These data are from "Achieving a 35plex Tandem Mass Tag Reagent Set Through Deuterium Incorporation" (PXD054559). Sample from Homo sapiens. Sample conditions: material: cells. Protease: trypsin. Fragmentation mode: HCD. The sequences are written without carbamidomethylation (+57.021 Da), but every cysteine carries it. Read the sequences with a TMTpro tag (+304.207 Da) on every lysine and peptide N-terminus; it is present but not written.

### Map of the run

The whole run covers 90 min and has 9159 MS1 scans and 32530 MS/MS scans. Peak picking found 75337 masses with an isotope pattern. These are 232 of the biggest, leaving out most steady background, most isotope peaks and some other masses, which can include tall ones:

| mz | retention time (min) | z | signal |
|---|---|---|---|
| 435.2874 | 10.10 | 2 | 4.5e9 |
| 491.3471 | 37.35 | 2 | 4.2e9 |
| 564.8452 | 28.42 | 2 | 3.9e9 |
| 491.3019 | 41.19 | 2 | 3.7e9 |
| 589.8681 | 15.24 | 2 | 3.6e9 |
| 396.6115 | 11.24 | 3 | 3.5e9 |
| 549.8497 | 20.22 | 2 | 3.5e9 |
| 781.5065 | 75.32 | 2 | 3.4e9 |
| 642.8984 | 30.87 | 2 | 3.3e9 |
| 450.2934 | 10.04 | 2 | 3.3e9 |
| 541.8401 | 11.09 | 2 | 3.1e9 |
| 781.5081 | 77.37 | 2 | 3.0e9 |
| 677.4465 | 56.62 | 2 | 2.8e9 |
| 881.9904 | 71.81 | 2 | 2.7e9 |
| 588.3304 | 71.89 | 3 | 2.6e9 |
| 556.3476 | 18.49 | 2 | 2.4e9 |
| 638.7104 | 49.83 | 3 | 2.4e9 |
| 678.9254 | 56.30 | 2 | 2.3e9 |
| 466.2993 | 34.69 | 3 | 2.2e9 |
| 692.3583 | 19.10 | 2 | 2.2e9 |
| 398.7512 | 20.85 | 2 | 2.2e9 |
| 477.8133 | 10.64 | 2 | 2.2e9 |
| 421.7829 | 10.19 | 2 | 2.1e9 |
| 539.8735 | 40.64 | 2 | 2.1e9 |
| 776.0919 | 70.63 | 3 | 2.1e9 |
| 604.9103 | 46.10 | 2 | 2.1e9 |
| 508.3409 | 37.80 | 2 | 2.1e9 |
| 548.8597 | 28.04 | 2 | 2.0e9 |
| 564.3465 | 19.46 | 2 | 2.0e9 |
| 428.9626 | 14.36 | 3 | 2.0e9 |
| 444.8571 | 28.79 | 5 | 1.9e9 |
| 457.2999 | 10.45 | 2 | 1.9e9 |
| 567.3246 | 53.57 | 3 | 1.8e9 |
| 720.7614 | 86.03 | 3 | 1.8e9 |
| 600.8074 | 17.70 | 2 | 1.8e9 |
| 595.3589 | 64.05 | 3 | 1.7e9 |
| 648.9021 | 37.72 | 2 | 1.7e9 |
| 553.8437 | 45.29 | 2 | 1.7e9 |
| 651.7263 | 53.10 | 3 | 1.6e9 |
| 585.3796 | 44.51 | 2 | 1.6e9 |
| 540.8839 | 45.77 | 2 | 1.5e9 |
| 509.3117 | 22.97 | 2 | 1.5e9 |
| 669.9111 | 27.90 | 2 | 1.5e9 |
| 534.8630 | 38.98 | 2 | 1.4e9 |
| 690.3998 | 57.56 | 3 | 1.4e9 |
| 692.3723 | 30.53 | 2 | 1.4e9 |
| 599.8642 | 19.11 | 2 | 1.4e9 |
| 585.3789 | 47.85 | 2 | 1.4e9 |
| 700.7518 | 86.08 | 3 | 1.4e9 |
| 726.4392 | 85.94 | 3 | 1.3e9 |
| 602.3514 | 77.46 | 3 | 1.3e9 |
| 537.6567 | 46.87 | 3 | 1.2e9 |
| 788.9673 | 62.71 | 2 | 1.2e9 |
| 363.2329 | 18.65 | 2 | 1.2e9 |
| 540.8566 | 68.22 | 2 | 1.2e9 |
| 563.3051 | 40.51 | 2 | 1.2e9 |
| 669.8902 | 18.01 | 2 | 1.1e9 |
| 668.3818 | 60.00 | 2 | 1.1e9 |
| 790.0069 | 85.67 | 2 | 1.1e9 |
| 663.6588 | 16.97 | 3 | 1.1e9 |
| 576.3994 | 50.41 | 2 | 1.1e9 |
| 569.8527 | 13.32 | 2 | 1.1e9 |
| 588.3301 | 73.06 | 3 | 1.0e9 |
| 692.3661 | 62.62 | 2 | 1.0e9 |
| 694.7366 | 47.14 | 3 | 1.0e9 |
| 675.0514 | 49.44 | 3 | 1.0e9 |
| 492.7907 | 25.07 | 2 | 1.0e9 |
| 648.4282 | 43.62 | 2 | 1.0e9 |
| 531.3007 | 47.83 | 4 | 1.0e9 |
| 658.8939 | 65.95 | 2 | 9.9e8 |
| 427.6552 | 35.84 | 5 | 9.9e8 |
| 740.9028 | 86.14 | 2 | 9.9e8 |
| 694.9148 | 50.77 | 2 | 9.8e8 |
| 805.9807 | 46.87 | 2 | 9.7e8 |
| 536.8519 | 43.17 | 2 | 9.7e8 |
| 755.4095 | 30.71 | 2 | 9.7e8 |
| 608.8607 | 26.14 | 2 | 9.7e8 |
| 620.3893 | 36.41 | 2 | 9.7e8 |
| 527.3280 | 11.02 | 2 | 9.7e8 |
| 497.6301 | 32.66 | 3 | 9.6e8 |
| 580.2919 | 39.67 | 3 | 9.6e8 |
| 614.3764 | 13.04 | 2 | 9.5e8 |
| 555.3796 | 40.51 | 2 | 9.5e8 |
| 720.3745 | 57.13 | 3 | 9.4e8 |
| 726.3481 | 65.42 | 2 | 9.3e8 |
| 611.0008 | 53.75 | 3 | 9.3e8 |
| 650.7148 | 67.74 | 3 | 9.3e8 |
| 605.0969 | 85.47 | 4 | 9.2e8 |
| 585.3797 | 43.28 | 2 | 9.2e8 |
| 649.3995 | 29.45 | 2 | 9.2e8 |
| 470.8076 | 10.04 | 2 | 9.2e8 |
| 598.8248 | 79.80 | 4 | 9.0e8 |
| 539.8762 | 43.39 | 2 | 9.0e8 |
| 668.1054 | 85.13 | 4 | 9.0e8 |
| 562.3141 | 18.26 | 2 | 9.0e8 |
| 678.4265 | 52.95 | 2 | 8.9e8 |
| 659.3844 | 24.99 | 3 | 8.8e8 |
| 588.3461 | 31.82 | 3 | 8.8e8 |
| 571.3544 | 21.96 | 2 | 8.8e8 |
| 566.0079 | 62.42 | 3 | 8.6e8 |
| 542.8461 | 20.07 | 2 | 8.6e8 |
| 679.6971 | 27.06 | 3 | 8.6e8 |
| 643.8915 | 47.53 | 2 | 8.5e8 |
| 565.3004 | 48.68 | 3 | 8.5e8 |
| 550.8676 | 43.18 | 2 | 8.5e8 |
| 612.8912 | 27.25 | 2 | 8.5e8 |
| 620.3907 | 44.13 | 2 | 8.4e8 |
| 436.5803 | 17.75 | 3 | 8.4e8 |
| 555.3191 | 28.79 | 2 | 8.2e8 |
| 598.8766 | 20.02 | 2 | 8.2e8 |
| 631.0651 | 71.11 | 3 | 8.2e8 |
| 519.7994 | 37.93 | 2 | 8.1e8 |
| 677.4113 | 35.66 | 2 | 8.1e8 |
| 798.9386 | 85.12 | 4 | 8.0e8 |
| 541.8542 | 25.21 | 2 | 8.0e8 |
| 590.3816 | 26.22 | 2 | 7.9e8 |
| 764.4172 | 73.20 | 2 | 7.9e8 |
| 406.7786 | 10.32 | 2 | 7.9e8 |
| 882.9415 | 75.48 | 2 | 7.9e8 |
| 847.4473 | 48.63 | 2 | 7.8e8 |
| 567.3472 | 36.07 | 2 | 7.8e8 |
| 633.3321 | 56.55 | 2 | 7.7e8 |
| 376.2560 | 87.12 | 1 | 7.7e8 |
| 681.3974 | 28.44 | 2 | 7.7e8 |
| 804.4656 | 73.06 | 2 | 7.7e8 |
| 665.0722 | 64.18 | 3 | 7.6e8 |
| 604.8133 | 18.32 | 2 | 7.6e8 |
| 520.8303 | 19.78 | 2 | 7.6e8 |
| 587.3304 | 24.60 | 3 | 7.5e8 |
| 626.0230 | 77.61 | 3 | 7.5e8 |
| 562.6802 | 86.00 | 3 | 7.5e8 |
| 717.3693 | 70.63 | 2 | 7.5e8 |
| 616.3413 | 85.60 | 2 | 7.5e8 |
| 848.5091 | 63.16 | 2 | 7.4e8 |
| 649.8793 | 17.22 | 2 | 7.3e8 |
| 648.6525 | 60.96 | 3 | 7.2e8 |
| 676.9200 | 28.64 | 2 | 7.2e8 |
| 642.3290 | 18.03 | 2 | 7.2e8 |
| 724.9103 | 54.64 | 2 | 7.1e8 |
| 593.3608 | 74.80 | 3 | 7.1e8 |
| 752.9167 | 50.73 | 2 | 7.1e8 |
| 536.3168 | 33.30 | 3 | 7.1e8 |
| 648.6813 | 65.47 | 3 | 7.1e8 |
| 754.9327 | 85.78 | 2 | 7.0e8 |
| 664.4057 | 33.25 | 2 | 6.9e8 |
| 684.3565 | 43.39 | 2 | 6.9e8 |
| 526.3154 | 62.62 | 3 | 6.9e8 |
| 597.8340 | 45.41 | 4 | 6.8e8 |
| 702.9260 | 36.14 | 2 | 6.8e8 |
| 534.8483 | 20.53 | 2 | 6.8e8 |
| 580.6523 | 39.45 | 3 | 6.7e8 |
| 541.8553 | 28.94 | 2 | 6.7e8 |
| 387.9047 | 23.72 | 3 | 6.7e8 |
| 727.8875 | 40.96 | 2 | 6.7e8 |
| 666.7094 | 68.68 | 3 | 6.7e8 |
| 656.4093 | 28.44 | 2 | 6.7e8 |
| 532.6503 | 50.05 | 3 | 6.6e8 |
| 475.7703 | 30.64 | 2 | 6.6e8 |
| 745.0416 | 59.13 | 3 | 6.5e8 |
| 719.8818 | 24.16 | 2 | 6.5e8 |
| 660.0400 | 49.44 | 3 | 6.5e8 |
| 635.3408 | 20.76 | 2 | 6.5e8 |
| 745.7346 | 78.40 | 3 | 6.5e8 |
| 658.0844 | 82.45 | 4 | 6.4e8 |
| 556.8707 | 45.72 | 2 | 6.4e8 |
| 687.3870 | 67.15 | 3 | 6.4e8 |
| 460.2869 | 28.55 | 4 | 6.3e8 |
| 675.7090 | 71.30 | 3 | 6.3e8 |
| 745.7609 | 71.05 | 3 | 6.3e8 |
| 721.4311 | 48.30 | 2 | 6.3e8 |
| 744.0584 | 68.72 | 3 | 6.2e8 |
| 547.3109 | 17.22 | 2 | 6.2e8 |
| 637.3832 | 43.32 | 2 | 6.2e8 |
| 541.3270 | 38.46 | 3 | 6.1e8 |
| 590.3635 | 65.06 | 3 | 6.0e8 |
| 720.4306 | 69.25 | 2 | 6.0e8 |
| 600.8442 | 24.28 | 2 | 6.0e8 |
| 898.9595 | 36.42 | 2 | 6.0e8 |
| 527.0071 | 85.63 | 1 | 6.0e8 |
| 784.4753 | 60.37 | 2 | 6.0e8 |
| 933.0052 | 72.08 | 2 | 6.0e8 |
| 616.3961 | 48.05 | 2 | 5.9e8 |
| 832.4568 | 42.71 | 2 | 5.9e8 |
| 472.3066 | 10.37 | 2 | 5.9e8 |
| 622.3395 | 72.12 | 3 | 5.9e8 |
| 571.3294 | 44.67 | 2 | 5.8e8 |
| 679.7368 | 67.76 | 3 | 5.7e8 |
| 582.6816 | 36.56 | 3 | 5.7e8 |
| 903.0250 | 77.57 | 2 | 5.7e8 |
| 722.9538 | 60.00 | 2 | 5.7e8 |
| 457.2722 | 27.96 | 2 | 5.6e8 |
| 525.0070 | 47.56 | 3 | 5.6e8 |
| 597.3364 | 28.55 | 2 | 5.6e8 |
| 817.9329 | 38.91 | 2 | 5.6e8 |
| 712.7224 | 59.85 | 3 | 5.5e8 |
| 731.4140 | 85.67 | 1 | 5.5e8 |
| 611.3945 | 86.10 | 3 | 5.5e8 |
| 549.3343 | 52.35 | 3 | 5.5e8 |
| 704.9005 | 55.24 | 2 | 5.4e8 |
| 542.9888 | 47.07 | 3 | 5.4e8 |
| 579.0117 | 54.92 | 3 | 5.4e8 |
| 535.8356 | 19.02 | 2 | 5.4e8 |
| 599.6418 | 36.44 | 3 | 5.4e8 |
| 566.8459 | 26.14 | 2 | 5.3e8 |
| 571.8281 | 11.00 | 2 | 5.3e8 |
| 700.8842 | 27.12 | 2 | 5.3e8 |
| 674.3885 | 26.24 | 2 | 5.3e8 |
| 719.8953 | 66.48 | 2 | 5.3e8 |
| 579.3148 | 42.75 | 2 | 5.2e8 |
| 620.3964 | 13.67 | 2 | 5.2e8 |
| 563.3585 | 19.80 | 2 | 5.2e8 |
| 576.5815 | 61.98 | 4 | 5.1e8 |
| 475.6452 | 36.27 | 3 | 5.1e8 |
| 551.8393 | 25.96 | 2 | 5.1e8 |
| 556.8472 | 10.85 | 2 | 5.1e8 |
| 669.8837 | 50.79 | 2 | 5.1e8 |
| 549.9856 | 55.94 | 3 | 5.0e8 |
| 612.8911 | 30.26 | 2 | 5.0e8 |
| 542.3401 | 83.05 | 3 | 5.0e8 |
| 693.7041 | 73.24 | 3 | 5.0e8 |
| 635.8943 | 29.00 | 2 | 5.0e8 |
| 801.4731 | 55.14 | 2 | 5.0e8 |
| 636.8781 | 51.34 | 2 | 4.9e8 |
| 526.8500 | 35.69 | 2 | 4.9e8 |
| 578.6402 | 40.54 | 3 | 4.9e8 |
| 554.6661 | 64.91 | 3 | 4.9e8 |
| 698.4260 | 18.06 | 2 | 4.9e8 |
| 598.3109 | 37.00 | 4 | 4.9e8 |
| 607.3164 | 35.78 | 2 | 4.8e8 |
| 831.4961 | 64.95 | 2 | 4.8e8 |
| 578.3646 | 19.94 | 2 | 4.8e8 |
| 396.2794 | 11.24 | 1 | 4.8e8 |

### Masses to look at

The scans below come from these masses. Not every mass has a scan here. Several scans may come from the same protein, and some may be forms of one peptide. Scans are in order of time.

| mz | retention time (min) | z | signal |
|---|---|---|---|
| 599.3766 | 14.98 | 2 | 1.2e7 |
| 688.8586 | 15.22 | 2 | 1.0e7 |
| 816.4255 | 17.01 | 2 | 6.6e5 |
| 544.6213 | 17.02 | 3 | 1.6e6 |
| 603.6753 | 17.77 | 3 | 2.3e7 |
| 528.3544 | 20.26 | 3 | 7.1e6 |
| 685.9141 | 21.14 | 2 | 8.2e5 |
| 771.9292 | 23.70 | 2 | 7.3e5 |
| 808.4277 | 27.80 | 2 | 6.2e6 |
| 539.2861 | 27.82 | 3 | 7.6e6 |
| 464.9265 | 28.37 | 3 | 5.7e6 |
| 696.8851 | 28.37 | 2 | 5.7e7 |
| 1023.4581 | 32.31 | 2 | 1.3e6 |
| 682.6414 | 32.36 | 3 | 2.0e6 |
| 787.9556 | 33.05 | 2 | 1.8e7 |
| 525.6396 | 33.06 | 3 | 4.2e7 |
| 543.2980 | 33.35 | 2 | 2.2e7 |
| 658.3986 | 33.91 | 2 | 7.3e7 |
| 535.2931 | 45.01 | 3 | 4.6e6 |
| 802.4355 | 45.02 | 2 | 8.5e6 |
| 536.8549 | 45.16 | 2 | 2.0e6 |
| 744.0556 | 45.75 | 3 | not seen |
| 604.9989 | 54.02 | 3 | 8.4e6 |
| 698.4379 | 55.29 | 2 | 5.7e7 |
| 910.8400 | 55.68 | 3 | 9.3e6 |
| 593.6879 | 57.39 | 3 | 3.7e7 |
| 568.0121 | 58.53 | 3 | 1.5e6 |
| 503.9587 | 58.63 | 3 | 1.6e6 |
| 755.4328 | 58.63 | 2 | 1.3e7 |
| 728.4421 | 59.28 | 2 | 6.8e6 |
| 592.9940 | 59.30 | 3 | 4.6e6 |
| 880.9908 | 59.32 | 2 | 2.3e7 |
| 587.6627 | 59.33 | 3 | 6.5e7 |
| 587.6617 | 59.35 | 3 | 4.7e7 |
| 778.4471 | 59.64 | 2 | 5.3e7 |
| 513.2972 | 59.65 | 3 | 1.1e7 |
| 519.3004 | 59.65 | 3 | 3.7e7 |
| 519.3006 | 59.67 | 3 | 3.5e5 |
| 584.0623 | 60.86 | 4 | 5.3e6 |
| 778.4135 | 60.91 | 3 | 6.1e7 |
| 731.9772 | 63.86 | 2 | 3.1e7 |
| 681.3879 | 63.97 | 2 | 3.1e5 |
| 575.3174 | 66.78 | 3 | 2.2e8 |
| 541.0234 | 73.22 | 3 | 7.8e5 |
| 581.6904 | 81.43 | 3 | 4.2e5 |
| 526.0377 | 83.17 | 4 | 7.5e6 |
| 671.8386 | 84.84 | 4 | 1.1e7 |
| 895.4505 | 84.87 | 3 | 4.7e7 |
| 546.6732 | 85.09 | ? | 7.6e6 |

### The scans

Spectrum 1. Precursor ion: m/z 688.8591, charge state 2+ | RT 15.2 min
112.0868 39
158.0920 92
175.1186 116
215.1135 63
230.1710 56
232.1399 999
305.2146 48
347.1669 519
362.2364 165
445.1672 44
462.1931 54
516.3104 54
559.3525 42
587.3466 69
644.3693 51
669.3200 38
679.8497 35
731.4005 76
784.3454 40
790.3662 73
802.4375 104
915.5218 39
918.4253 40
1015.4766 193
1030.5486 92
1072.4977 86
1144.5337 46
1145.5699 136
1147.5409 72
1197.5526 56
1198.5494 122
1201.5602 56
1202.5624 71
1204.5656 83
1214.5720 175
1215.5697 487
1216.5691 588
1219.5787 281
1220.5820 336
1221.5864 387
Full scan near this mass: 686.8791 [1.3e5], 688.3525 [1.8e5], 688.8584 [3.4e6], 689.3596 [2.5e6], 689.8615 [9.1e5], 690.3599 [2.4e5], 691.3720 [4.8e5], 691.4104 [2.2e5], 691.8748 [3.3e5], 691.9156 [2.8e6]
Fragment matches:
mz,ion
112.0868,immonium R-NH3
158.0920,y1-NH3
175.1186,y1
215.1135,y2-NH3
232.1399,y2
305.2146,intact tag
347.1669,y3
362.2364,b1
445.1672,y4-NH3
462.1931,y4
516.3104,b3
559.3525,a4
587.3466,b4
644.3693,b5
679.8497,p-H2O++
731.4005,b6
790.3662,y8
802.4375,b7
915.5218,b8
918.4253,y10
1015.4766,y11
1030.5486,b9
1145.5699,b10
Top hit: GPGAGSALDDGR (0.99)
From: AP-2 complex subunit alpha-1 (AP2A1, O95782)

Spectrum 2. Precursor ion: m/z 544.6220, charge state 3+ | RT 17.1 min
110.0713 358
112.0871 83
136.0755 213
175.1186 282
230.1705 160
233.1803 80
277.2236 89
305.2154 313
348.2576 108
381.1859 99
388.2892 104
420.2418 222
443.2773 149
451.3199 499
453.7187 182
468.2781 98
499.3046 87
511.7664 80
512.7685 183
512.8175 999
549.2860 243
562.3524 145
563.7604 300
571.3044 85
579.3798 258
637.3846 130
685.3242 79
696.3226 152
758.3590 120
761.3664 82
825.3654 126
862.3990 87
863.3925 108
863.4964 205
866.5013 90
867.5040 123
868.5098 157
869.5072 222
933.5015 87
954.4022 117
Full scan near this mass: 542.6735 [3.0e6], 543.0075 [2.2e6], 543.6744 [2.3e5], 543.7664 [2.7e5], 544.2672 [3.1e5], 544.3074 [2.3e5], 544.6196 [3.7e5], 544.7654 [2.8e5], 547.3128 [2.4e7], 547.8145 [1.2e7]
Fragment matches:
mz,ion
305.2154,intact tag
420.2418,b1
451.3199,y1
549.2860,b2
562.3524,y2-NH3
579.3798,y2
696.3226,b3
761.3664,b4-CH4SO
825.3654,b4
954.4022,b5
Top hit: DEM[+15.9949]EEVQK (0.99)
From: Mitochondrial ribonuclease P catalytic subunit (PRORP, O15091)

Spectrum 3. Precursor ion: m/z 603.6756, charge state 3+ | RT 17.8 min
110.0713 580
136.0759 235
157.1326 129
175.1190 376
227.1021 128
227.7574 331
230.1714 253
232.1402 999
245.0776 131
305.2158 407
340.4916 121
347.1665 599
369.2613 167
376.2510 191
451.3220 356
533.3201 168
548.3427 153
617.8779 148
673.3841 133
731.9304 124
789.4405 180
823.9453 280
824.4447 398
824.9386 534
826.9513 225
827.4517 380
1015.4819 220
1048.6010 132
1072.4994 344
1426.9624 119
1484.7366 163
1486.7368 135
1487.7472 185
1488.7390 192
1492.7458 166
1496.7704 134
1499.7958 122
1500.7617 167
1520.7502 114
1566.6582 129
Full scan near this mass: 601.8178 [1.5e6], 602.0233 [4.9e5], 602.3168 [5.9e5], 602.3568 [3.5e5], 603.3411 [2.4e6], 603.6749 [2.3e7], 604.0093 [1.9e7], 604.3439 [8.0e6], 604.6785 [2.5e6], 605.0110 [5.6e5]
Compared with scan 1, the neutral mass is about 432.30 Da heavier. The peaks in common include scan 1's y1, y2, y3 and y11.
Fragment matches:
mz,ion
175.1190,y1
232.1402,y2
305.2158,intact tag
347.1665,y3
369.2613,b1++
617.8779,b8++
731.9304,b10++
789.4405,b11++
1015.4819,y11
1072.4994,y12
Top hit: KGPGAGSALDDGR (0.99)
From: AP-2 complex subunit alpha-1 (AP2A1, O95782)

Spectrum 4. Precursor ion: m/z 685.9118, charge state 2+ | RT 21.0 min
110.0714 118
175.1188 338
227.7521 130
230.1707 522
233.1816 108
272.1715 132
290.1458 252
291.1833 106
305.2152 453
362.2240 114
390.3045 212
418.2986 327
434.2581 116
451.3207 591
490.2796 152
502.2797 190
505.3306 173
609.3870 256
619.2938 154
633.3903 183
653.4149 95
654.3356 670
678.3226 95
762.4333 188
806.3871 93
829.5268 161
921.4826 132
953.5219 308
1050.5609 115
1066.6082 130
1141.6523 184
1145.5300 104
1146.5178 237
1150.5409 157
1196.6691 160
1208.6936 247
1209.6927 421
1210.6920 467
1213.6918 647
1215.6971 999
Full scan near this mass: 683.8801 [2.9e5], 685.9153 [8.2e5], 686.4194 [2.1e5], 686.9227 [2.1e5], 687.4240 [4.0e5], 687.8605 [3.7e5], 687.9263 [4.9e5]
Fragment matches:
mz,ion
305.2152,intact tag
390.3045,a1
418.2986,b1
451.3207,y1
505.3306,b2
609.3870,y3
633.3903,b4
762.4333,b5
953.5219,y7
Top hit: ISGAEGTK (0.99)
From: Endophilin-A3 (SH3GL3, Q99963)

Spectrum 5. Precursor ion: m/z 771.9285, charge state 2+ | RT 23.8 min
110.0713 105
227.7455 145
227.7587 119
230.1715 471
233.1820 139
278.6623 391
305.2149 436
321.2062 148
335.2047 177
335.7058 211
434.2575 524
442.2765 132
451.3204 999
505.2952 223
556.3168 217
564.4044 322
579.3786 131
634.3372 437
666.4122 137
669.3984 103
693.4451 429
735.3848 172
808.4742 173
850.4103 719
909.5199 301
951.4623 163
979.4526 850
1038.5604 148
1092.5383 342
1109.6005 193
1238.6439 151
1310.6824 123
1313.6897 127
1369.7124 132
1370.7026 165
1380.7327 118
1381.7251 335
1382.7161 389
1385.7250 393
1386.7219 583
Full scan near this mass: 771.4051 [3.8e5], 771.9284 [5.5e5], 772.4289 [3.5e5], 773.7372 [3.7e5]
Fragment matches:
mz,ion
305.2149,intact tag
434.2575,b1
451.3204,y1
505.2952,b2
564.4044,y2
634.3372,b3
693.4451,y3
735.3848,b4
808.4742,y4
850.4103,b5
909.5199,y5
951.4623,a6
979.4526,b6
1038.5604,y6
1092.5383,b7
1109.6005,y7
Top hit: EAETDEIK (0.99)
From: RB1-inducible coiled-coil protein 1 (RB1CC1, Q8TDY2)

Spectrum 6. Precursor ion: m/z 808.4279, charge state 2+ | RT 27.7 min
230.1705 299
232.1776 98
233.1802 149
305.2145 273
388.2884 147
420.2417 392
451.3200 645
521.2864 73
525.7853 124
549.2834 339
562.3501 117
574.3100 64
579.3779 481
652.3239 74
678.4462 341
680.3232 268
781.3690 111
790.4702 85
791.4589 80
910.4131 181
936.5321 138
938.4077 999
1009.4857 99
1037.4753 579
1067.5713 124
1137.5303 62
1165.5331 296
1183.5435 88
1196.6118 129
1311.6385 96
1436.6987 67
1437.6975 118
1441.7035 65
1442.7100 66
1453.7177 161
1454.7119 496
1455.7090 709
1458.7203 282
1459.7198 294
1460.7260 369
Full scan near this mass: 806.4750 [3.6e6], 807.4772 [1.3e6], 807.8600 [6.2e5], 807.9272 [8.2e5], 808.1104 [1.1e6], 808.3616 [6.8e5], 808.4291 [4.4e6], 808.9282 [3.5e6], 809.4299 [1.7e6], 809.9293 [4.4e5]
Against scan 2, the neutral mass is about 16.00 Da lighter. Shared peaks include that scan's b1, b2, y1 and y2. Shifted by that mass: that scan's b3 to 680.3232, b5 to 938.4077.
Fragment matches:
mz,ion
305.2145,intact tag
420.2417,b1
451.3200,y1
521.2864,a2
549.2834,b2
562.3501,y2-NH3
579.3779,y2
652.3239,a3
678.4462,y3
680.3232,b3
910.4131,a5
936.5321,y5
938.4077,b5
1009.4857,a6
1037.4753,b6
1067.5713,y6
1165.5331,b7
1196.6118,y7
Top hit: DEMEEVQK (0.99)
From: Mitochondrial ribonuclease P catalytic subunit (PRORP, O15091)

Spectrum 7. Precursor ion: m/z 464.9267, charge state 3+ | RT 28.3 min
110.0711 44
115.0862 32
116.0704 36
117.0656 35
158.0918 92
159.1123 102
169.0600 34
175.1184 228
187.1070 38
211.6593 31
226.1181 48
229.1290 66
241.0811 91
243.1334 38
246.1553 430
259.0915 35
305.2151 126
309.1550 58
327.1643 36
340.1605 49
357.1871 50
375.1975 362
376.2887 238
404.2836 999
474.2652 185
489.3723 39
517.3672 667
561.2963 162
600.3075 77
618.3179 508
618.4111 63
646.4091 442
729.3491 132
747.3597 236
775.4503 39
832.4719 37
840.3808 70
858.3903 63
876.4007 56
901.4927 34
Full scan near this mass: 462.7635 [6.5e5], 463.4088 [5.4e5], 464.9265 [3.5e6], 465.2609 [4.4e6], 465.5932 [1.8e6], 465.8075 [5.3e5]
Fragment matches:
mz,ion
158.0918,y1-NH3
159.1123,internal SV-CO
175.1184,y1
187.1070,internal SV
229.1290,y2-NH3
241.0811,internal EE-H2O
243.1334,internal LE
246.1553,y2
259.0915,internal EE
305.2151,intact tag
357.1871,y3-H2O
375.1975,y3
376.2887,a1
404.2836,b1
474.2652,y4
489.3723,a2
517.3672,b2
561.2963,y5
600.3075,y6-H2O
618.3179,y6
618.4111,a3
646.4091,b3
729.3491,y7-H2O
747.3597,y7
775.4503,b4
832.4719,b5
858.3903,y8-H2O
876.4007,y8
901.4927,b6-H2O
Top hit: VLEEGSVEAR (0.99)
From: Coiled-coil domain-containing protein 124 (CCDC124, Q96CT7)

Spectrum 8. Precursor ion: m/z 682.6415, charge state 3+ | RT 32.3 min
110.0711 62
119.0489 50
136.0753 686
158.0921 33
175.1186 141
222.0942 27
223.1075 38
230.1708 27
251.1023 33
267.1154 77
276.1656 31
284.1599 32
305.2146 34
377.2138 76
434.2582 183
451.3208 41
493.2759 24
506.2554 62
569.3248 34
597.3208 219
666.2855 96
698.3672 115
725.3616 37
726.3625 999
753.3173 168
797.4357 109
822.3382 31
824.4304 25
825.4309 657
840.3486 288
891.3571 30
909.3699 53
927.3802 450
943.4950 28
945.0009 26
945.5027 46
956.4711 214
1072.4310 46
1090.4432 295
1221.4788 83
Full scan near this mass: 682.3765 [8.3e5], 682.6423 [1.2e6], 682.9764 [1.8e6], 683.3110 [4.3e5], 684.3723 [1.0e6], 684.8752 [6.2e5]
Fragment matches:
mz,ion
136.0753,immonium Y
158.0921,y1-NH3
175.1186,y1
223.1075,internal YS-CO
251.1023,internal YS
276.1656,y2
305.2146,intact tag
377.2138,y3
434.2582,b1
506.2554,y4
569.3248,a2
597.3208,b2
666.2855,y5
698.3672,a3
726.3625,b3
753.3173,y6
797.4357,a4
822.3382,y7-H2O
825.4309,b4
840.3486,y7
909.3699,y8-H2O
927.3802,y8
956.4711,b5
1072.4310,y9-H2O
1090.4432,y9
1221.4788,y10
Top hit: EYEVMYSSSCETTR (0.99)
From: La-related protein 4 (LARP4, Q71RC2)

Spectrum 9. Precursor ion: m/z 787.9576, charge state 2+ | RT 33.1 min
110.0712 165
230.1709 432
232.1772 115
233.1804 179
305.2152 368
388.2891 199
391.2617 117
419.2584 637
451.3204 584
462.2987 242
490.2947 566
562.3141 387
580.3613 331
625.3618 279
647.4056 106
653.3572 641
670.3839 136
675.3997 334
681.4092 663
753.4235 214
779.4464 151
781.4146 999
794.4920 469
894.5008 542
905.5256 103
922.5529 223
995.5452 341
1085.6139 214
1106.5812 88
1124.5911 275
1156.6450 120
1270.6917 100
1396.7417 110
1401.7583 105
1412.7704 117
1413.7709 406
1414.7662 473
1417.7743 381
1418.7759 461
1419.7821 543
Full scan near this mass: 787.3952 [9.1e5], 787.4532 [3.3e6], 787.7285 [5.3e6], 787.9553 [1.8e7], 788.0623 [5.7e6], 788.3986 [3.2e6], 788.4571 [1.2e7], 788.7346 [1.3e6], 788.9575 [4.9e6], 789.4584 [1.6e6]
Fragment matches:
mz,ion
305.2152,intact tag
391.2617,a1
419.2584,b1
451.3204,y1
462.2987,a2
490.2947,b2
580.3613,y2
625.3618,a3
653.3572,b3
681.4092,y3
753.4235,a4
779.4464,p-NH3++
781.4146,b4
794.4920,y4
894.5008,b5
905.5256,y5-NH3
922.5529,y5
995.5452,b6
1085.6139,y6
1106.5812,b7-H2O
1124.5911,b7
1156.6450,y7
Top hit: NAYQLTEK (0.99)
From: Centrosomal protein of 55 kDa (CEP55, Q53EZ4)

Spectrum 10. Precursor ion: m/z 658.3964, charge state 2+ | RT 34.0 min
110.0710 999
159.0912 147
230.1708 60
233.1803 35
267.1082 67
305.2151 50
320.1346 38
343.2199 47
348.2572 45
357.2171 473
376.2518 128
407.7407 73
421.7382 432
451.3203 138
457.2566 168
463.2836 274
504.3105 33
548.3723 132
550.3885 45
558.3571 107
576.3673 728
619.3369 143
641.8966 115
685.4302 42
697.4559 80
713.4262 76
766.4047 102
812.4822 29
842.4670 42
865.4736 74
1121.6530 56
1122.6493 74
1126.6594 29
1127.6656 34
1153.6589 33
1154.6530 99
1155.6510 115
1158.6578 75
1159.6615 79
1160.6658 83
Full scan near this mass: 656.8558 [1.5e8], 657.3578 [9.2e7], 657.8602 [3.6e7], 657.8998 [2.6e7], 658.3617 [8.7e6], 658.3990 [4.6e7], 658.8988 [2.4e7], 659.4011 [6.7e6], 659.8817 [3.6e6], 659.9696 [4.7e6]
Fragment matches:
mz,ion
305.2151,intact tag
348.2572,a1
376.2518,b1
451.3203,y1
463.2836,b2
865.4736,b6
Top hit: ASMASLK (0.10) / AAGEPIK, carrying a sodium ion in place of a proton (+21.982 Da) at an undetermined site (0.10) / AAYTGPK (0.05) / something else (0.75)
Different peptides fit this precursor.

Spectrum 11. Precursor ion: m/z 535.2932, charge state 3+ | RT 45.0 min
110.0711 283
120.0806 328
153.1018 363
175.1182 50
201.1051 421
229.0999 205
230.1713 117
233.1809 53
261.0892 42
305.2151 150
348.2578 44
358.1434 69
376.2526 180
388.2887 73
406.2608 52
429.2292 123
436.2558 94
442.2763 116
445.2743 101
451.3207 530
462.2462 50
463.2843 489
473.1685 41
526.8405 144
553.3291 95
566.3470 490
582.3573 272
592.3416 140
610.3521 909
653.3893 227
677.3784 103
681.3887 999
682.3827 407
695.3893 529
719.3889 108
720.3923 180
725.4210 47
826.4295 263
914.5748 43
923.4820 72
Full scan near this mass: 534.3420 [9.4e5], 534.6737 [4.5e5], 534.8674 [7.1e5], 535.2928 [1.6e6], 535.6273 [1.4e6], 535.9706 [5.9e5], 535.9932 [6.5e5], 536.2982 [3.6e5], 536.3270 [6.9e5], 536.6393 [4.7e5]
Fragment matches:
mz,ion
120.0806,immonium F
201.1051,internal PM-CO
229.0999,internal PM
261.0892,internal ME
305.2151,intact tag
348.2578,a1
358.1434,internal PME
376.2526,b1
445.2743,b2-H2O
451.3207,y1
462.2462,y5++
463.2843,b2
473.1685,internal PMED
566.3470,y2
582.3573,a3
592.3416,b3-H2O
610.3521,b3
677.3784,y3-H2O
681.3887,b4
695.3893,y3
826.4295,y4
923.4820,y5
Top hit: ASFAPMEDK (0.99)
From: Outer dense fiber protein 2 (ODF2, Q5BJF6)

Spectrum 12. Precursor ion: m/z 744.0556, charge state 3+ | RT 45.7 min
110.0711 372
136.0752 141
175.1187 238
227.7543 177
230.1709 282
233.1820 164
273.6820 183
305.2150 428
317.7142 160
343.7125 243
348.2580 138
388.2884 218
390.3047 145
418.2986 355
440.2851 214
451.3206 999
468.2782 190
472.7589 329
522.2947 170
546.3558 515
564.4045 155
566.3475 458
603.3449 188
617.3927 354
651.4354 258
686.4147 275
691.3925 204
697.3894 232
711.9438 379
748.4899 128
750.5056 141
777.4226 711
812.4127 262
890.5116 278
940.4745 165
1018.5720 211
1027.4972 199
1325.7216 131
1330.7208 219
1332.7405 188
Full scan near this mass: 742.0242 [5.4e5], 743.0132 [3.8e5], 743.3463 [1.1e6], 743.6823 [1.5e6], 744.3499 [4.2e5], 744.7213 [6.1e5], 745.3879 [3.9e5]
Fragment matches:
mz,ion
305.2150,intact tag
390.3047,a1
418.2986,b1
451.3206,y1
546.3558,b2
566.3475,y2
617.3927,b3
697.3894,y3
777.4226,b4
812.4127,y4
890.5116,b5
940.4745,y6
1018.5720,b6
1027.4972,y7
Top hit: LQACLQGQSGADMDK (0.99)
From: SH3 domain-binding protein 1 (SH3BP1, Q9Y3L3) (or a close relative)

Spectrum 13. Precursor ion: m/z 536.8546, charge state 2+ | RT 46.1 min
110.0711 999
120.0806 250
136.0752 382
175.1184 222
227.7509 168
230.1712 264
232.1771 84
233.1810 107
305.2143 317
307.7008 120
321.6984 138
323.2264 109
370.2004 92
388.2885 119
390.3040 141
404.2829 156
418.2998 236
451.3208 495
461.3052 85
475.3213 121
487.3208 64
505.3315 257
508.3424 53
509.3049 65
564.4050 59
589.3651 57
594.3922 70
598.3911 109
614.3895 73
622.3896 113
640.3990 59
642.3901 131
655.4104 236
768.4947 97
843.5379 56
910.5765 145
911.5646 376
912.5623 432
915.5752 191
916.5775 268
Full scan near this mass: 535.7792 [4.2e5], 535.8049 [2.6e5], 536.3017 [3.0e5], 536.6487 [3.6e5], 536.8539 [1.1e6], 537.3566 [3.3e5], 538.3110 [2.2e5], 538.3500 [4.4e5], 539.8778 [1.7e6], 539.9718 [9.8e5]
Fragment matches: no assignments
Top hit: unidentified

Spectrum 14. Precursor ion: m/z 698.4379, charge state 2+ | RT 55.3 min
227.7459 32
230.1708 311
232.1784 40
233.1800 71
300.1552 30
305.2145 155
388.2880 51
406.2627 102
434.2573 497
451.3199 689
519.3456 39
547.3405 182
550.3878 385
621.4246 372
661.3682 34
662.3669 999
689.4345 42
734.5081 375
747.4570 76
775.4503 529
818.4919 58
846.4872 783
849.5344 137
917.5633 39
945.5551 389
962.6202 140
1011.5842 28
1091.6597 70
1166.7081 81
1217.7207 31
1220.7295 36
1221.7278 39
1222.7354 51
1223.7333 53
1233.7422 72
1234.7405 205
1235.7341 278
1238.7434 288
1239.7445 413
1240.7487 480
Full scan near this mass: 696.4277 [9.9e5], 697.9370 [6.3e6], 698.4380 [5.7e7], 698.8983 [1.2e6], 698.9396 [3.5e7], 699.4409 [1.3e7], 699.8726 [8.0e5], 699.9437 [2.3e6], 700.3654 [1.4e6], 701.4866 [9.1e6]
Fragment matches:
mz,ion
300.1552,internal DLA
305.2145,intact tag
406.2627,a1
434.2573,b1
451.3199,y1
519.3456,a2
547.3405,b2
550.3878,y2
621.4246,y3
662.3669,b3
689.4345,p-H2O++
734.5081,y4
747.4570,a4
775.4503,b4
818.4919,a5
846.4872,b5
849.5344,y5
917.5633,a6
945.5551,b6
962.6202,y6
Top hit: ELDLAVK (0.99)
From: Tetratricopeptide repeat protein 38 (TTC38, Q5R3I4)

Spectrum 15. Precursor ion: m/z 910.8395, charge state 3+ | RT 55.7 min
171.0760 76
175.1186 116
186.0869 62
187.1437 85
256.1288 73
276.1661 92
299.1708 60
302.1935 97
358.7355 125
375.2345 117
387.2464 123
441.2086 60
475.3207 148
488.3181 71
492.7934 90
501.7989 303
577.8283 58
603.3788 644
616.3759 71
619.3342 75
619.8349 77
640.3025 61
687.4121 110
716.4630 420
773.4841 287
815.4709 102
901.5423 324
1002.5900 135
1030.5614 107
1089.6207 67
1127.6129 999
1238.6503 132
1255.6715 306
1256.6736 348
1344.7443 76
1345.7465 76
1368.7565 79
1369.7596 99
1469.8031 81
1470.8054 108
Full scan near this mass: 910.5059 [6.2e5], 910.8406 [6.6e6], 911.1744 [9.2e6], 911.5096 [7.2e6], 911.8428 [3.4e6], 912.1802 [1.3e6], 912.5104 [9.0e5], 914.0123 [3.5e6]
Fragment matches:
mz,ion
175.1186,y1
186.0869,internal GQ
276.1661,y2
299.1708,internal QLG
375.2345,y3
441.2086,internal QPSQ
475.3207,b2
488.3181,y4
603.3788,b3
616.3759,y5
619.3342,y11-H2O++
619.8349,y11-H2O++ 13C
640.3025,internal PSQQAQ
687.4121,y6
716.4630,b4
773.4841,b5
815.4709,y7
901.5423,b6
1002.5900,b7
1030.5614,y9
1089.6207,b8
1127.6129,y10
1238.6503,y11-NH3
1255.6715,y11
1256.6736,y11 13C
1344.7443,b11-H2O
1345.7465,b11-H2O 13C
1368.7565,y12
1369.7596,y12 13C
1469.8031,y13
1470.8054,y13 13C
Top hit: GLQLGQTSTATIQPSQQAQIVTR (0.99)
From: TOX high mobility group box family member 4 (TOX4, O94842)

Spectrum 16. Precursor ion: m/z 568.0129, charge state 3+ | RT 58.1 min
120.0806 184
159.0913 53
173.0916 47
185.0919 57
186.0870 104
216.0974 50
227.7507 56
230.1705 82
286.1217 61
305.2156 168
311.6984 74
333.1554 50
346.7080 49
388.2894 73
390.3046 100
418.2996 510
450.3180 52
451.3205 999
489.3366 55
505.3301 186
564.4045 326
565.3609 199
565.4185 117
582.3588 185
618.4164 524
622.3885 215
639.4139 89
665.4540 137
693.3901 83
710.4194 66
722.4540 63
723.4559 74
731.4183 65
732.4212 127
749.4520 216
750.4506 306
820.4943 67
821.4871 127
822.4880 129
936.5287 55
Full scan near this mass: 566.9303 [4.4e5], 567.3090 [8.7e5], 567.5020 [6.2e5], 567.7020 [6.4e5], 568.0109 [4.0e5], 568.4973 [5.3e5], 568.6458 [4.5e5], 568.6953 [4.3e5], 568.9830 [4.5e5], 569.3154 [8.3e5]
Fragment matches:
mz,ion
120.0806,immonium F
186.0870,internal GQ
216.0974,internal NT
305.2156,intact tag
333.1554,internal FGQ
390.3046,a1
418.2996,b1
451.3205,y1
564.4045,y2
622.3885,b3
665.4540,y3
722.4540,a4
723.4559,a4 13C
750.4506,b4
821.4871,b5
822.4880,b5 13C
Top hit: IFGQANTTLK isolated at M+1 (0.99)
From: Long-chain-fatty-acid--CoA ligase 1 (ACSL1, P33121)

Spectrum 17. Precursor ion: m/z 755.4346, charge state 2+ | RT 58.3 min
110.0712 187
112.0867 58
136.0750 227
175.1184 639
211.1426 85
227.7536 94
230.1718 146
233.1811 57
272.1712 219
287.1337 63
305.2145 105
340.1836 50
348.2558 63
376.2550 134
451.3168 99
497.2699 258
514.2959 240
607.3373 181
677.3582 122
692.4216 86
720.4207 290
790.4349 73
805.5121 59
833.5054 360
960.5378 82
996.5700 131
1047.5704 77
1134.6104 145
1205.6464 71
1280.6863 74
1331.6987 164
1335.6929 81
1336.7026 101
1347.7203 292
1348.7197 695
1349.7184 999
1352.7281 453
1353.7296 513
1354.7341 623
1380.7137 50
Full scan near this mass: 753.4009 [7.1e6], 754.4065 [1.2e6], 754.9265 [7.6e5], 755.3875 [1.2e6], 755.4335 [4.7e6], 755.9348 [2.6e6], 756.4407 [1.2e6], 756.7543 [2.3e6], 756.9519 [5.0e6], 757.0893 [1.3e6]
Fragment matches:
mz,ion
112.0867,immonium R-NH3
136.0750,immonium Y
175.1184,y1
287.1337,y2-NH3
305.2145,intact tag
340.1836,internal PLE
348.2558,a1
376.2550,b1
497.2699,y4-NH3
514.2959,y4
607.3373,b4
677.3582,y5
692.4216,a5
720.4207,b5
790.4349,y6
805.5121,a6
833.5054,b6
960.5378,y8
996.5700,b7
1047.5704,y9
1134.6104,y10
Top hit: ASSGLLYPLER (0.99)
From: FACT complex subunit SSRP1 (SSRP1, Q08945)

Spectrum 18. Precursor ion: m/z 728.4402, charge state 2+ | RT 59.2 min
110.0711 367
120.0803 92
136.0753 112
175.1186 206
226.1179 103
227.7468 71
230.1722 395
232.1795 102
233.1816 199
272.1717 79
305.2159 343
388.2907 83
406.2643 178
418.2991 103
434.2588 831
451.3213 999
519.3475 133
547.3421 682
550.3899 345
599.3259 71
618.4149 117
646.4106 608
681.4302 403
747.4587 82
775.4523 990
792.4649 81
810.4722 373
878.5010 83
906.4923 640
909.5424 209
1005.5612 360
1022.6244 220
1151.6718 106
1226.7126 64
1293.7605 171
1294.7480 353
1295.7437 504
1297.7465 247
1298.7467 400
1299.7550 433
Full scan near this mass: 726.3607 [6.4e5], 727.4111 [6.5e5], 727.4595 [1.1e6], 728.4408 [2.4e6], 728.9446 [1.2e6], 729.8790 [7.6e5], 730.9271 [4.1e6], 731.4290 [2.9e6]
Fragment matches:
mz,ion
305.2159,intact tag
406.2643,a1
434.2588,b1
451.3213,y1
519.3475,a2
547.3421,b2
550.3899,y2
618.4149,a3
646.4106,b3
681.4302,y3
747.4587,a4
775.4523,b4
792.4649,y4-H2O
810.4722,y4
878.5010,a5
906.4923,b5
909.5424,y5
1005.5612,b6
1022.6244,y6
Top hit: ELVEMVK (0.99)
From: DnaJ homolog subfamily C member 2 (DNAJC2, Q99543)

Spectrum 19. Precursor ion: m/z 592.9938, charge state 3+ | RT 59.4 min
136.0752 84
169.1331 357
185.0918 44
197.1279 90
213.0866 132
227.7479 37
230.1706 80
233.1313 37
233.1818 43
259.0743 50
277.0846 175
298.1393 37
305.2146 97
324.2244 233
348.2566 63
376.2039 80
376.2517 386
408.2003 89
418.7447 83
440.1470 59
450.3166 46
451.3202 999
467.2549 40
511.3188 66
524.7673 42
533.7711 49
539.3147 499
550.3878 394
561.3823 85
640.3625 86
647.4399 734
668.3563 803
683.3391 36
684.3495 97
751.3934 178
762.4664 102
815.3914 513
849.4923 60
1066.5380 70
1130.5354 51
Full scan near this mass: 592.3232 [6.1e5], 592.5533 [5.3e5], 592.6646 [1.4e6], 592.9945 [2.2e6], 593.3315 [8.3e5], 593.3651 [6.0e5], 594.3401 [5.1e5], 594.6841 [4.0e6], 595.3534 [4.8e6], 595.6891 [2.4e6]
Fragment matches:
mz,ion
136.0752,immonium Y
169.1331,internal PV-CO
185.0918,internal DP-CO
197.1279,internal PV
213.0866,internal DP
259.0743,internal EM[+15.9949]-H2O
277.0846,internal EM[+15.9949]
305.2146,intact tag
324.2244,y3++
348.2566,a1
376.2517,b1
440.1470,internal YEM[+15.9949]
451.3202,y1
511.3188,a2
539.3147,b2
550.3878,y2
640.3625,a3
647.4399,y3
668.3563,b3
751.3934,b4-CH4SO
762.4664,y4
815.3914,b4
849.4923,y5
1066.5380,b7-CH4SO
1130.5354,b7
Top hit: AYEM[+15.9949]LSDPVK (0.99)
From: DnaJ homolog subfamily C member 2 (DNAJC2, Q99543)

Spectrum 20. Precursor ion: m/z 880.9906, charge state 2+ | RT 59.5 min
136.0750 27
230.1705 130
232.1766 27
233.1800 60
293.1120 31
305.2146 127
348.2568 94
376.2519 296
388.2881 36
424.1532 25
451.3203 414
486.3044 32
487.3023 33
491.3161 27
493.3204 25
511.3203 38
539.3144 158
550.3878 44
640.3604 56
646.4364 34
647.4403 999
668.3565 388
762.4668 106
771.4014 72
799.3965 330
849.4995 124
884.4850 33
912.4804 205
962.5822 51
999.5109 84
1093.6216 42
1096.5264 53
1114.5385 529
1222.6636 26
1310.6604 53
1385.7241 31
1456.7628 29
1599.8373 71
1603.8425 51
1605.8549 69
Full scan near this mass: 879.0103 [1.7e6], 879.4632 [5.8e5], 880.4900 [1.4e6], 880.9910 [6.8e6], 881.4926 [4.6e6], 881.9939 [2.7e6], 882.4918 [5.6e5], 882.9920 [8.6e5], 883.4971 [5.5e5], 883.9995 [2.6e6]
Compared with scan 19, this peptide measures about 15.99 Da lighter. The peaks in common include that scan's b1, b2, b3, y1, y2, y3, y4 and y5. Moved by the same mass: that scan's b4 to 799.3965, b7 to 1114.5385.
Fragment matches:
mz,ion
136.0750,immonium Y
293.1120,internal YE
305.2146,intact tag
348.2568,a1
376.2519,b1
424.1532,internal YEM
451.3203,y1
511.3203,a2
539.3144,b2
550.3878,y2
640.3604,a3
647.4403,y3
668.3565,b3
762.4668,y4
771.4014,a4
799.3965,b4
849.4995,y5
884.4850,a5
912.4804,b5
962.5822,y6
999.5109,b6
1093.6216,y7
1096.5264,b7-H2O
1114.5385,b7
1222.6636,y8
1310.6604,b9
1385.7241,y9
Top hit: AYEMLSDPVK (0.99)
From: DnaJ homolog subfamily C member 2 (DNAJC2, Q99543)

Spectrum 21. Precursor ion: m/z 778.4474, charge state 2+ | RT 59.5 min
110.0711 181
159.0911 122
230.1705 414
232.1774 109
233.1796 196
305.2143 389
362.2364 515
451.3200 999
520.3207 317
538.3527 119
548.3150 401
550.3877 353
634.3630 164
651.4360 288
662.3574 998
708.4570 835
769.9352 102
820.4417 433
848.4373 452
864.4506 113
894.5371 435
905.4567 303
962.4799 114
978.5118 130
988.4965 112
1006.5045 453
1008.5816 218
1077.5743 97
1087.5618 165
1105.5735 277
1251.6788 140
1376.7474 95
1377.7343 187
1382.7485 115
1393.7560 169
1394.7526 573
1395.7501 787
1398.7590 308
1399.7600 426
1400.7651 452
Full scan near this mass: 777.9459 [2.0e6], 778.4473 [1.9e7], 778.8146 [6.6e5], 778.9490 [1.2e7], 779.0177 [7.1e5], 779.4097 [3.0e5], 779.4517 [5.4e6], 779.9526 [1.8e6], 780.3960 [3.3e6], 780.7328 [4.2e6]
Fragment matches:
mz,ion
159.0911,immonium W
305.2143,intact tag
362.2364,b1
451.3200,y1
520.3207,a2
548.3150,b2
550.3877,y2
634.3630,a3
651.4360,y3
662.3574,b3
708.4570,y4
769.9352,p-NH3++
820.4417,a4
848.4373,b4
894.5371,y5
905.4567,b5
978.5118,a6
988.4965,b6-H2O
1006.5045,b6
1008.5816,y6
1077.5743,a7
1087.5618,b7-H2O
1105.5735,b7
Top hit: GWNWGTVK (0.99)
From: FACT complex subunit SSRP1 (SSRP1, Q08945)

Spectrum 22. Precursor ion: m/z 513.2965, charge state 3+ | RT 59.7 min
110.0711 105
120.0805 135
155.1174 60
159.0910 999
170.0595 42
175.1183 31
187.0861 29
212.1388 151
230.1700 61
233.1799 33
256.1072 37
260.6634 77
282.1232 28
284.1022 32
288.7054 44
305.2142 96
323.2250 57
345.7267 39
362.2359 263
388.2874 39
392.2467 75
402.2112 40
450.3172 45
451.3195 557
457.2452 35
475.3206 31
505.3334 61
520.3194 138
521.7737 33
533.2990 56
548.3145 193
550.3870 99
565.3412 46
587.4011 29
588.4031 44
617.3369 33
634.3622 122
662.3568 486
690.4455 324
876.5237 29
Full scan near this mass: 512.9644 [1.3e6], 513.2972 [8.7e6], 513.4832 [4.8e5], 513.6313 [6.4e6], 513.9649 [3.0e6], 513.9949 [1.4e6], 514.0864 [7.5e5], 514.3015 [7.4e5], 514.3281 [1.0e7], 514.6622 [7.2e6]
Compared with scan 21, this peptide measures about 18.01 Da lighter. Shared peaks include that scan's b1, b2, b3, y1 and y2. Moved by the same mass: scan 21's y4 to 690.4455, y5 to 876.5237.
Fragment matches:
mz,ion
159.0910,immonium W
305.2142,intact tag
345.7267,y4++
362.2359,b1
451.3195,y1
520.3194,a2
548.3145,b2
550.3870,y2
634.3622,a3
662.3568,b3
690.4455,y4
876.5237,y5
Top hit: GWNWGT[-18.0106]VK (0.90)
From: FACT complex subunit SSRP1 (SSRP1, Q08945)

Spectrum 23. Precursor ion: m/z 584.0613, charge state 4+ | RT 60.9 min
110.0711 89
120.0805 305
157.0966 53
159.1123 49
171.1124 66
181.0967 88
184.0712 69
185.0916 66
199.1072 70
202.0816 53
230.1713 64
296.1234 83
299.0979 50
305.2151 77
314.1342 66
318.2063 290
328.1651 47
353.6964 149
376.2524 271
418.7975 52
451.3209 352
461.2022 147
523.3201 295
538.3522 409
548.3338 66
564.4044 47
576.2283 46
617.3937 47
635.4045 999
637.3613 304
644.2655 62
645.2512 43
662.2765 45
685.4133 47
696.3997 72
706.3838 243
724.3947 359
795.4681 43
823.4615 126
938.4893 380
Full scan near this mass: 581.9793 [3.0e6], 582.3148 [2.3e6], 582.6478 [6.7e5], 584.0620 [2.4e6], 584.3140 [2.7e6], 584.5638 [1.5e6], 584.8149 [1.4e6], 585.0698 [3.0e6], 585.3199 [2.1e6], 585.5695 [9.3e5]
Fragment matches:
mz,ion
120.0805,immonium F
157.0966,internal PS-CO
171.1124,internal PT-CO
181.0967,internal PT-H2O
184.0712,internal NS-H2O
185.0916,internal PS
199.1072,internal PT
202.0816,internal NS
296.1234,internal DPT-H2O
305.2151,intact tag
314.1342,internal DPT
318.2063,y3++
376.2524,b1
451.3209,y1
461.2022,internal DPTF
523.3201,b2
538.3522,y2
617.3937,y3-H2O
635.4045,y3
637.3613,b3
662.2765,internal PTFDNS
696.3997,a4
706.3838,b4-H2O
724.3947,b4
795.4681,a5
823.4615,b5
938.4893,b6
Top hit: AFNSVDPTFDNSVPSK (0.99)
From: DnaJ homolog subfamily C member 2 (DNAJC2, Q99543)

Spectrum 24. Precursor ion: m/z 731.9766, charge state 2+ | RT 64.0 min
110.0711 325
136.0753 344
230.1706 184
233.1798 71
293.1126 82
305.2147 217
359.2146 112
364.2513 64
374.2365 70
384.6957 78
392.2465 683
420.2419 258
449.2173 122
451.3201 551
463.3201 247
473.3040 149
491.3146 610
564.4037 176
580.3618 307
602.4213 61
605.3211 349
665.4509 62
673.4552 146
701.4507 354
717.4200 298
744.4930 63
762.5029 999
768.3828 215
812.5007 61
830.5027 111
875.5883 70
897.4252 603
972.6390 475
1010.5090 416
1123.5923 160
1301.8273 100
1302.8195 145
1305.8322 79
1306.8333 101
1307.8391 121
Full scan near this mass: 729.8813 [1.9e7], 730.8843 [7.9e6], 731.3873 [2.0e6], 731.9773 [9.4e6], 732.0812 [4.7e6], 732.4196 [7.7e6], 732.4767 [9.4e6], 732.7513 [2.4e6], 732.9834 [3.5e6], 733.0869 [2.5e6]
Fragment matches:
mz,ion
305.2147,intact tag
364.2513,a1
392.2465,b1
451.3201,y1
463.3201,a2
473.3040,b2-H2O
491.3146,b2
564.4037,y2
665.4509,y3
673.4552,a4
701.4507,b4
744.4930,y4-H2O
762.5029,y4
875.5883,y5
972.6390,y6
Top hit: SVPLPTLK (0.99)
From: TOX high mobility group box family member 4 (TOX4, O94842)

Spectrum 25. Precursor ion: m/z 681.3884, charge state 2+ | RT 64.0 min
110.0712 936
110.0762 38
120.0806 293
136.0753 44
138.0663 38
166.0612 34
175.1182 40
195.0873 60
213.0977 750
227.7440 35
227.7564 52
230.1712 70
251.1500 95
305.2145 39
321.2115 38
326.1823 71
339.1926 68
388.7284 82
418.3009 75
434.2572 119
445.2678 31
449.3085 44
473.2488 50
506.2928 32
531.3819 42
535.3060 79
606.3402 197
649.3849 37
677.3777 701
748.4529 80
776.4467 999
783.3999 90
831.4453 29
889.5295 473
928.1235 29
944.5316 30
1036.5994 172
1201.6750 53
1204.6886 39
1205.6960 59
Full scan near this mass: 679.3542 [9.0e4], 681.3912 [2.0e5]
Fragment matches:
mz,ion
110.0712,immonium H
120.0806,immonium F
195.0873,y2-H2O
213.0977,y2
251.1500,internal LH
305.2145,intact tag
326.1823,y3
434.2572,b1
473.2488,y4
535.3060,b2
606.3402,b3
649.3849,a4
677.3777,b4
748.4529,a5
776.4467,b5
889.5295,b6
1036.5994,b7
Top hit: ETAAVIFLHG (0.99)
From: Acyl-protein thioesterase 2 (LYPLA2, O95372)

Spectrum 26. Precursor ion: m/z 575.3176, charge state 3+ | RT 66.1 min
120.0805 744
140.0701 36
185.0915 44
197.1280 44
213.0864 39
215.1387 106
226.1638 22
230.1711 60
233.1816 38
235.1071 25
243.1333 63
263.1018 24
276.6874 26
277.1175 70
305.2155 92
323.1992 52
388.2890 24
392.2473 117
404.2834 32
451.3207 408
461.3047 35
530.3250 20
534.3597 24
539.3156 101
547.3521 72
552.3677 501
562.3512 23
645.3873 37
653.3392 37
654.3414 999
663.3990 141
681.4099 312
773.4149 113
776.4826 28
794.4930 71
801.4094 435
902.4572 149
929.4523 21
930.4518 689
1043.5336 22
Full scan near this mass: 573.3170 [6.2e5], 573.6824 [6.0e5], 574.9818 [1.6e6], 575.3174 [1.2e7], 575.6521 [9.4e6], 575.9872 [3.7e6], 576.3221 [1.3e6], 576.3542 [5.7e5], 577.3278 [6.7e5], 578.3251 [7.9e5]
Fragment matches:
mz,ion
120.0805,immonium F
215.1387,internal EI-CO
226.1638,y1++
235.1071,internal FD-CO
243.1333,internal EI
263.1018,internal FD
276.6874,y2++
277.1175,internal FE
305.2155,intact tag
392.2473,b1
451.3207,y1
534.3597,y2-H2O
539.3156,b2
552.3677,y2
654.3414,b3
663.3990,y3-H2O
681.4099,y3
773.4149,a4
776.4826,y4-H2O
794.4930,y4
801.4094,b4
902.4572,a5
930.4518,b5
1043.5336,b6
Top hit: SFDFEIETK (0.99)
From: FACT complex subunit SSRP1 (SSRP1, Q08945)

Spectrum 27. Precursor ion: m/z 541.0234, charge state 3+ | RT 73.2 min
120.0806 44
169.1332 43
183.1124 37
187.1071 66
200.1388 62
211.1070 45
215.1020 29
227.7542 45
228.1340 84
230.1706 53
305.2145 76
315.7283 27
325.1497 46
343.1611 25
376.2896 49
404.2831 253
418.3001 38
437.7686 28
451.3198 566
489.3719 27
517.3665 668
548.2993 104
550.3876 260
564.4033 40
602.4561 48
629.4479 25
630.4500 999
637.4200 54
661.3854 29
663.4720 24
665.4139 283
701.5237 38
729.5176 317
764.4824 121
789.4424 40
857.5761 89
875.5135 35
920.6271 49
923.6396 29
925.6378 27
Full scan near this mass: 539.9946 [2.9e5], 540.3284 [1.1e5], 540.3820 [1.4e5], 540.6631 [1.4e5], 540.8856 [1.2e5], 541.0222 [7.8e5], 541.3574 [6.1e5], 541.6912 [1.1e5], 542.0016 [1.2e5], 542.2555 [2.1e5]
Fragment matches:
mz,ion
187.1071,internal VD-CO
200.1388,internal VQ-CO
215.1020,internal VD
228.1340,internal VQ
305.2145,intact tag
343.1611,internal QVD
376.2896,a1
404.2831,b1
437.7686,y5-H2O++
451.3198,y1
489.3719,a2
517.3665,b2
550.3876,y2
602.4561,a3
630.4500,b3
665.4139,y3
701.5237,a4
729.5176,b4
764.4824,y4
857.5761,b5
875.5135,y5-NH3
Top hit: VLLVQVDVK (0.99)
From: DNA excision repair protein ERCC-1 (ERCC1, P07992)

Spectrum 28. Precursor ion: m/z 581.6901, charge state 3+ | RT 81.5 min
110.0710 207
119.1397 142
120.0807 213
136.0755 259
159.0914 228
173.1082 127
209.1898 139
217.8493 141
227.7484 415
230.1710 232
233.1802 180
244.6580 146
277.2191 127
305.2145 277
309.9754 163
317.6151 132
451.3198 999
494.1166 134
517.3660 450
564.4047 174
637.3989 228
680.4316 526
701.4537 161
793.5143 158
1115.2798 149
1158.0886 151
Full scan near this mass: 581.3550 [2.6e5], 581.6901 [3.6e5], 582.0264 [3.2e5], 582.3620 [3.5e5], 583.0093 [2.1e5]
Fragment matches: no assignments
Top hit: no confident match

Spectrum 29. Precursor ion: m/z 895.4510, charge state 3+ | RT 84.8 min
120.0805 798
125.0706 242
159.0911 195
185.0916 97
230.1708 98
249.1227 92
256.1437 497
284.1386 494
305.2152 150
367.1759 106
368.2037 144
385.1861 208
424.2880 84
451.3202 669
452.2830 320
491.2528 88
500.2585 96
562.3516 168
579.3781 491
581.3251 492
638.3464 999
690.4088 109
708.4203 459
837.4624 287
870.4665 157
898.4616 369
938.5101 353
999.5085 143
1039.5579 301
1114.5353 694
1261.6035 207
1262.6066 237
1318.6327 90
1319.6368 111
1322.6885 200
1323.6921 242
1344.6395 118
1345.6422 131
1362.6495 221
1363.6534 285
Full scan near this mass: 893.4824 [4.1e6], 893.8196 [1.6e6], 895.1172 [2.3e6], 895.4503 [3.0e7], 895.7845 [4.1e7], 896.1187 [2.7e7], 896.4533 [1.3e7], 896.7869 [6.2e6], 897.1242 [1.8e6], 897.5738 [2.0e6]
Fragment matches:
mz,ion
120.0805,immonium F
159.0911,immonium W
249.1227,internal FT
256.1437,internal PW-CO
284.1386,internal PW
305.2152,intact tag
367.1759,internal TPW-H2O
385.1861,internal TPW
424.2880,a1
451.3202,y1
452.2830,b1
562.3516,y2-NH3
579.3781,y2
581.3251,b2
638.3464,b3
690.4088,y3-H2O
708.4203,y3
837.4624,y4
870.4665,a5
898.4616,b5
938.5101,y5
999.5085,b6
1039.5579,y6
1114.5353,b7
1261.6035,b8
1262.6066,b8 13C
1322.6885,y8
1323.6921,y8 13C
1344.6395,b9-H2O
1345.6422,b9-H2O 13C
1362.6495,b9
1363.6534,b9 13C
Top hit: FEGPYTDFTPWTTEEQK (0.99)
From: DnaJ homolog subfamily C member 2 (DNAJC2, Q99543)

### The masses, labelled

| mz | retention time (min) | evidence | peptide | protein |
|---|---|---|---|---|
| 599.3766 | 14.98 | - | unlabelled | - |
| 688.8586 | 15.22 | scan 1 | GPGAGSALDDGR | AP2A1 |
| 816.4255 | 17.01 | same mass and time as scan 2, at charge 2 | DEM[+15.9949]EEVQK | PRORP |
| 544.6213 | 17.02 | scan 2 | DEM[+15.9949]EEVQK | PRORP |
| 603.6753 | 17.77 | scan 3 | KGPGAGSALDDGR | AP2A1 |
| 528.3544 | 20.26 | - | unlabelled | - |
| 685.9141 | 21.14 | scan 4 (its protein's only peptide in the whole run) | ISGAEGTK | SH3GL3 (rests on one peptide) |
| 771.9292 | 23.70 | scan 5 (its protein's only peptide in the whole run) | EAETDEIK | RB1CC1 (rests on one peptide) |
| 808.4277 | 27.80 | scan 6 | DEMEEVQK | PRORP |
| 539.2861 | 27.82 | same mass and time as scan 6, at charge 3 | DEMEEVQK | PRORP |
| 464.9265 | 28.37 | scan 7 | VLEEGSVEAR | CCDC124 |
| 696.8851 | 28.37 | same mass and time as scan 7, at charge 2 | VLEEGSVEAR | CCDC124 |
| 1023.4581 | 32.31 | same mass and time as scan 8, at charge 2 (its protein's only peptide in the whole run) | EYEVMYSSSCETTR | LARP4 (rests on one peptide) |
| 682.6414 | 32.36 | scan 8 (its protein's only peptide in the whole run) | EYEVMYSSSCETTR | LARP4 (rests on one peptide) |
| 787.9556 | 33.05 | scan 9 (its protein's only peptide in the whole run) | NAYQLTEK | CEP55 (rests on one peptide) |
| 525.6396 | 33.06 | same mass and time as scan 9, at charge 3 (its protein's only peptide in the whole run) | NAYQLTEK | CEP55 (rests on one peptide) |
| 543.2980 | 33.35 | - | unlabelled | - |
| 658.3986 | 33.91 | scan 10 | ASMASLK (only a guess) | - |
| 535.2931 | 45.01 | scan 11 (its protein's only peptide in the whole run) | ASFAPMEDK | ODF2 (rests on one peptide) |
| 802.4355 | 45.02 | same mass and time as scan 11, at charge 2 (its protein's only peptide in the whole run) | ASFAPMEDK | ODF2 (rests on one peptide) |
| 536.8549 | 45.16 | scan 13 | unlabelled | - |
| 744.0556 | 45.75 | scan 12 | LQACLQGQSGADMDK | SH3BP1 (or a close relative) |
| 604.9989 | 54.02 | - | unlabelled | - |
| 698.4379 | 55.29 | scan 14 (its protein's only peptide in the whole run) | ELDLAVK | TTC38 (rests on one peptide) |
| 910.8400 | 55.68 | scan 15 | GLQLGQTSTATIQPSQQAQIVTR | TOX4 |
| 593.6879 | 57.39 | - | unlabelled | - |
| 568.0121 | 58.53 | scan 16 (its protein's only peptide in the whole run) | IFGQANTTLK isolated at M+1 | ACSL1 (rests on one peptide) |
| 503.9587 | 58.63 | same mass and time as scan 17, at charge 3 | ASSGLLYPLER | SSRP1 |
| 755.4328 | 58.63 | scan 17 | ASSGLLYPLER | SSRP1 |
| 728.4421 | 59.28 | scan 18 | ELVEMVK | DNAJC2 |
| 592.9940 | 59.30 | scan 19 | AYEM[+15.9949]LSDPVK | DNAJC2 |
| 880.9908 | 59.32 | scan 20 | AYEMLSDPVK | DNAJC2 |
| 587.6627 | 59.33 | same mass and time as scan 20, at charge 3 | AYEMLSDPVK | DNAJC2 |
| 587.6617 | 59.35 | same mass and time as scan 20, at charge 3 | AYEMLSDPVK | DNAJC2 |
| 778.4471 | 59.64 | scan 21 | GWNWGTVK | SSRP1 |
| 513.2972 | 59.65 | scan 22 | GWNWGT[-18.0106]VK | SSRP1 |
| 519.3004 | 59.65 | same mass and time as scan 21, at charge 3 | GWNWGTVK | SSRP1 |
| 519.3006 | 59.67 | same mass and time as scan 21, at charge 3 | GWNWGTVK | SSRP1 |
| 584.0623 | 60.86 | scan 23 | AFNSVDPTFDNSVPSK | DNAJC2 |
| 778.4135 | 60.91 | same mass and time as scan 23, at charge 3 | AFNSVDPTFDNSVPSK | DNAJC2 |
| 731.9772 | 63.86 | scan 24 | SVPLPTLK | TOX4 |
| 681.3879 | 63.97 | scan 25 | ETAAVIFLHG | LYPLA2 |
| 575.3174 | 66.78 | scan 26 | SFDFEIETK | SSRP1 |
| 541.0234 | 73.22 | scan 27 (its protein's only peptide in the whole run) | VLLVQVDVK | ERCC1 (rests on one peptide) |
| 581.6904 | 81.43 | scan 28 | unlabelled | - |
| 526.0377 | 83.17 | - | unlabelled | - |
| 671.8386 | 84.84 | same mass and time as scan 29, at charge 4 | FEGPYTDFTPWTTEEQK | DNAJC2 |
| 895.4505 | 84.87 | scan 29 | FEGPYTDFTPWTTEEQK | DNAJC2 |
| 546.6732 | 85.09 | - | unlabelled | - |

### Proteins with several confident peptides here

- Scans 1 and 3: 2 peptides of AP-2 complex subunit alpha-1 (AP2A1, O95782). These scans cover residues 620-632 of its 977 residues.
- Scans 15 and 24: 2 peptides of TOX high mobility group box family member 4 (TOX4, O94842). These scans cover residues 399-421 and 495-502 of its 621 residues.
- Scans 17, 21, 22 and 26: 3 peptides of FACT complex subunit SSRP1 (SSRP1, Q08945). These scans cover residues 106-113, 347-357 and 388-396 of its 709 residues.
- Scans 18, 19, 20, 23 and 29: 4 peptides of DnaJ homolog subfamily C member 2 (DNAJC2, Q99543). These scans cover residues 144-153, 156-171, 544-560 and 598-604 of its 621 residues.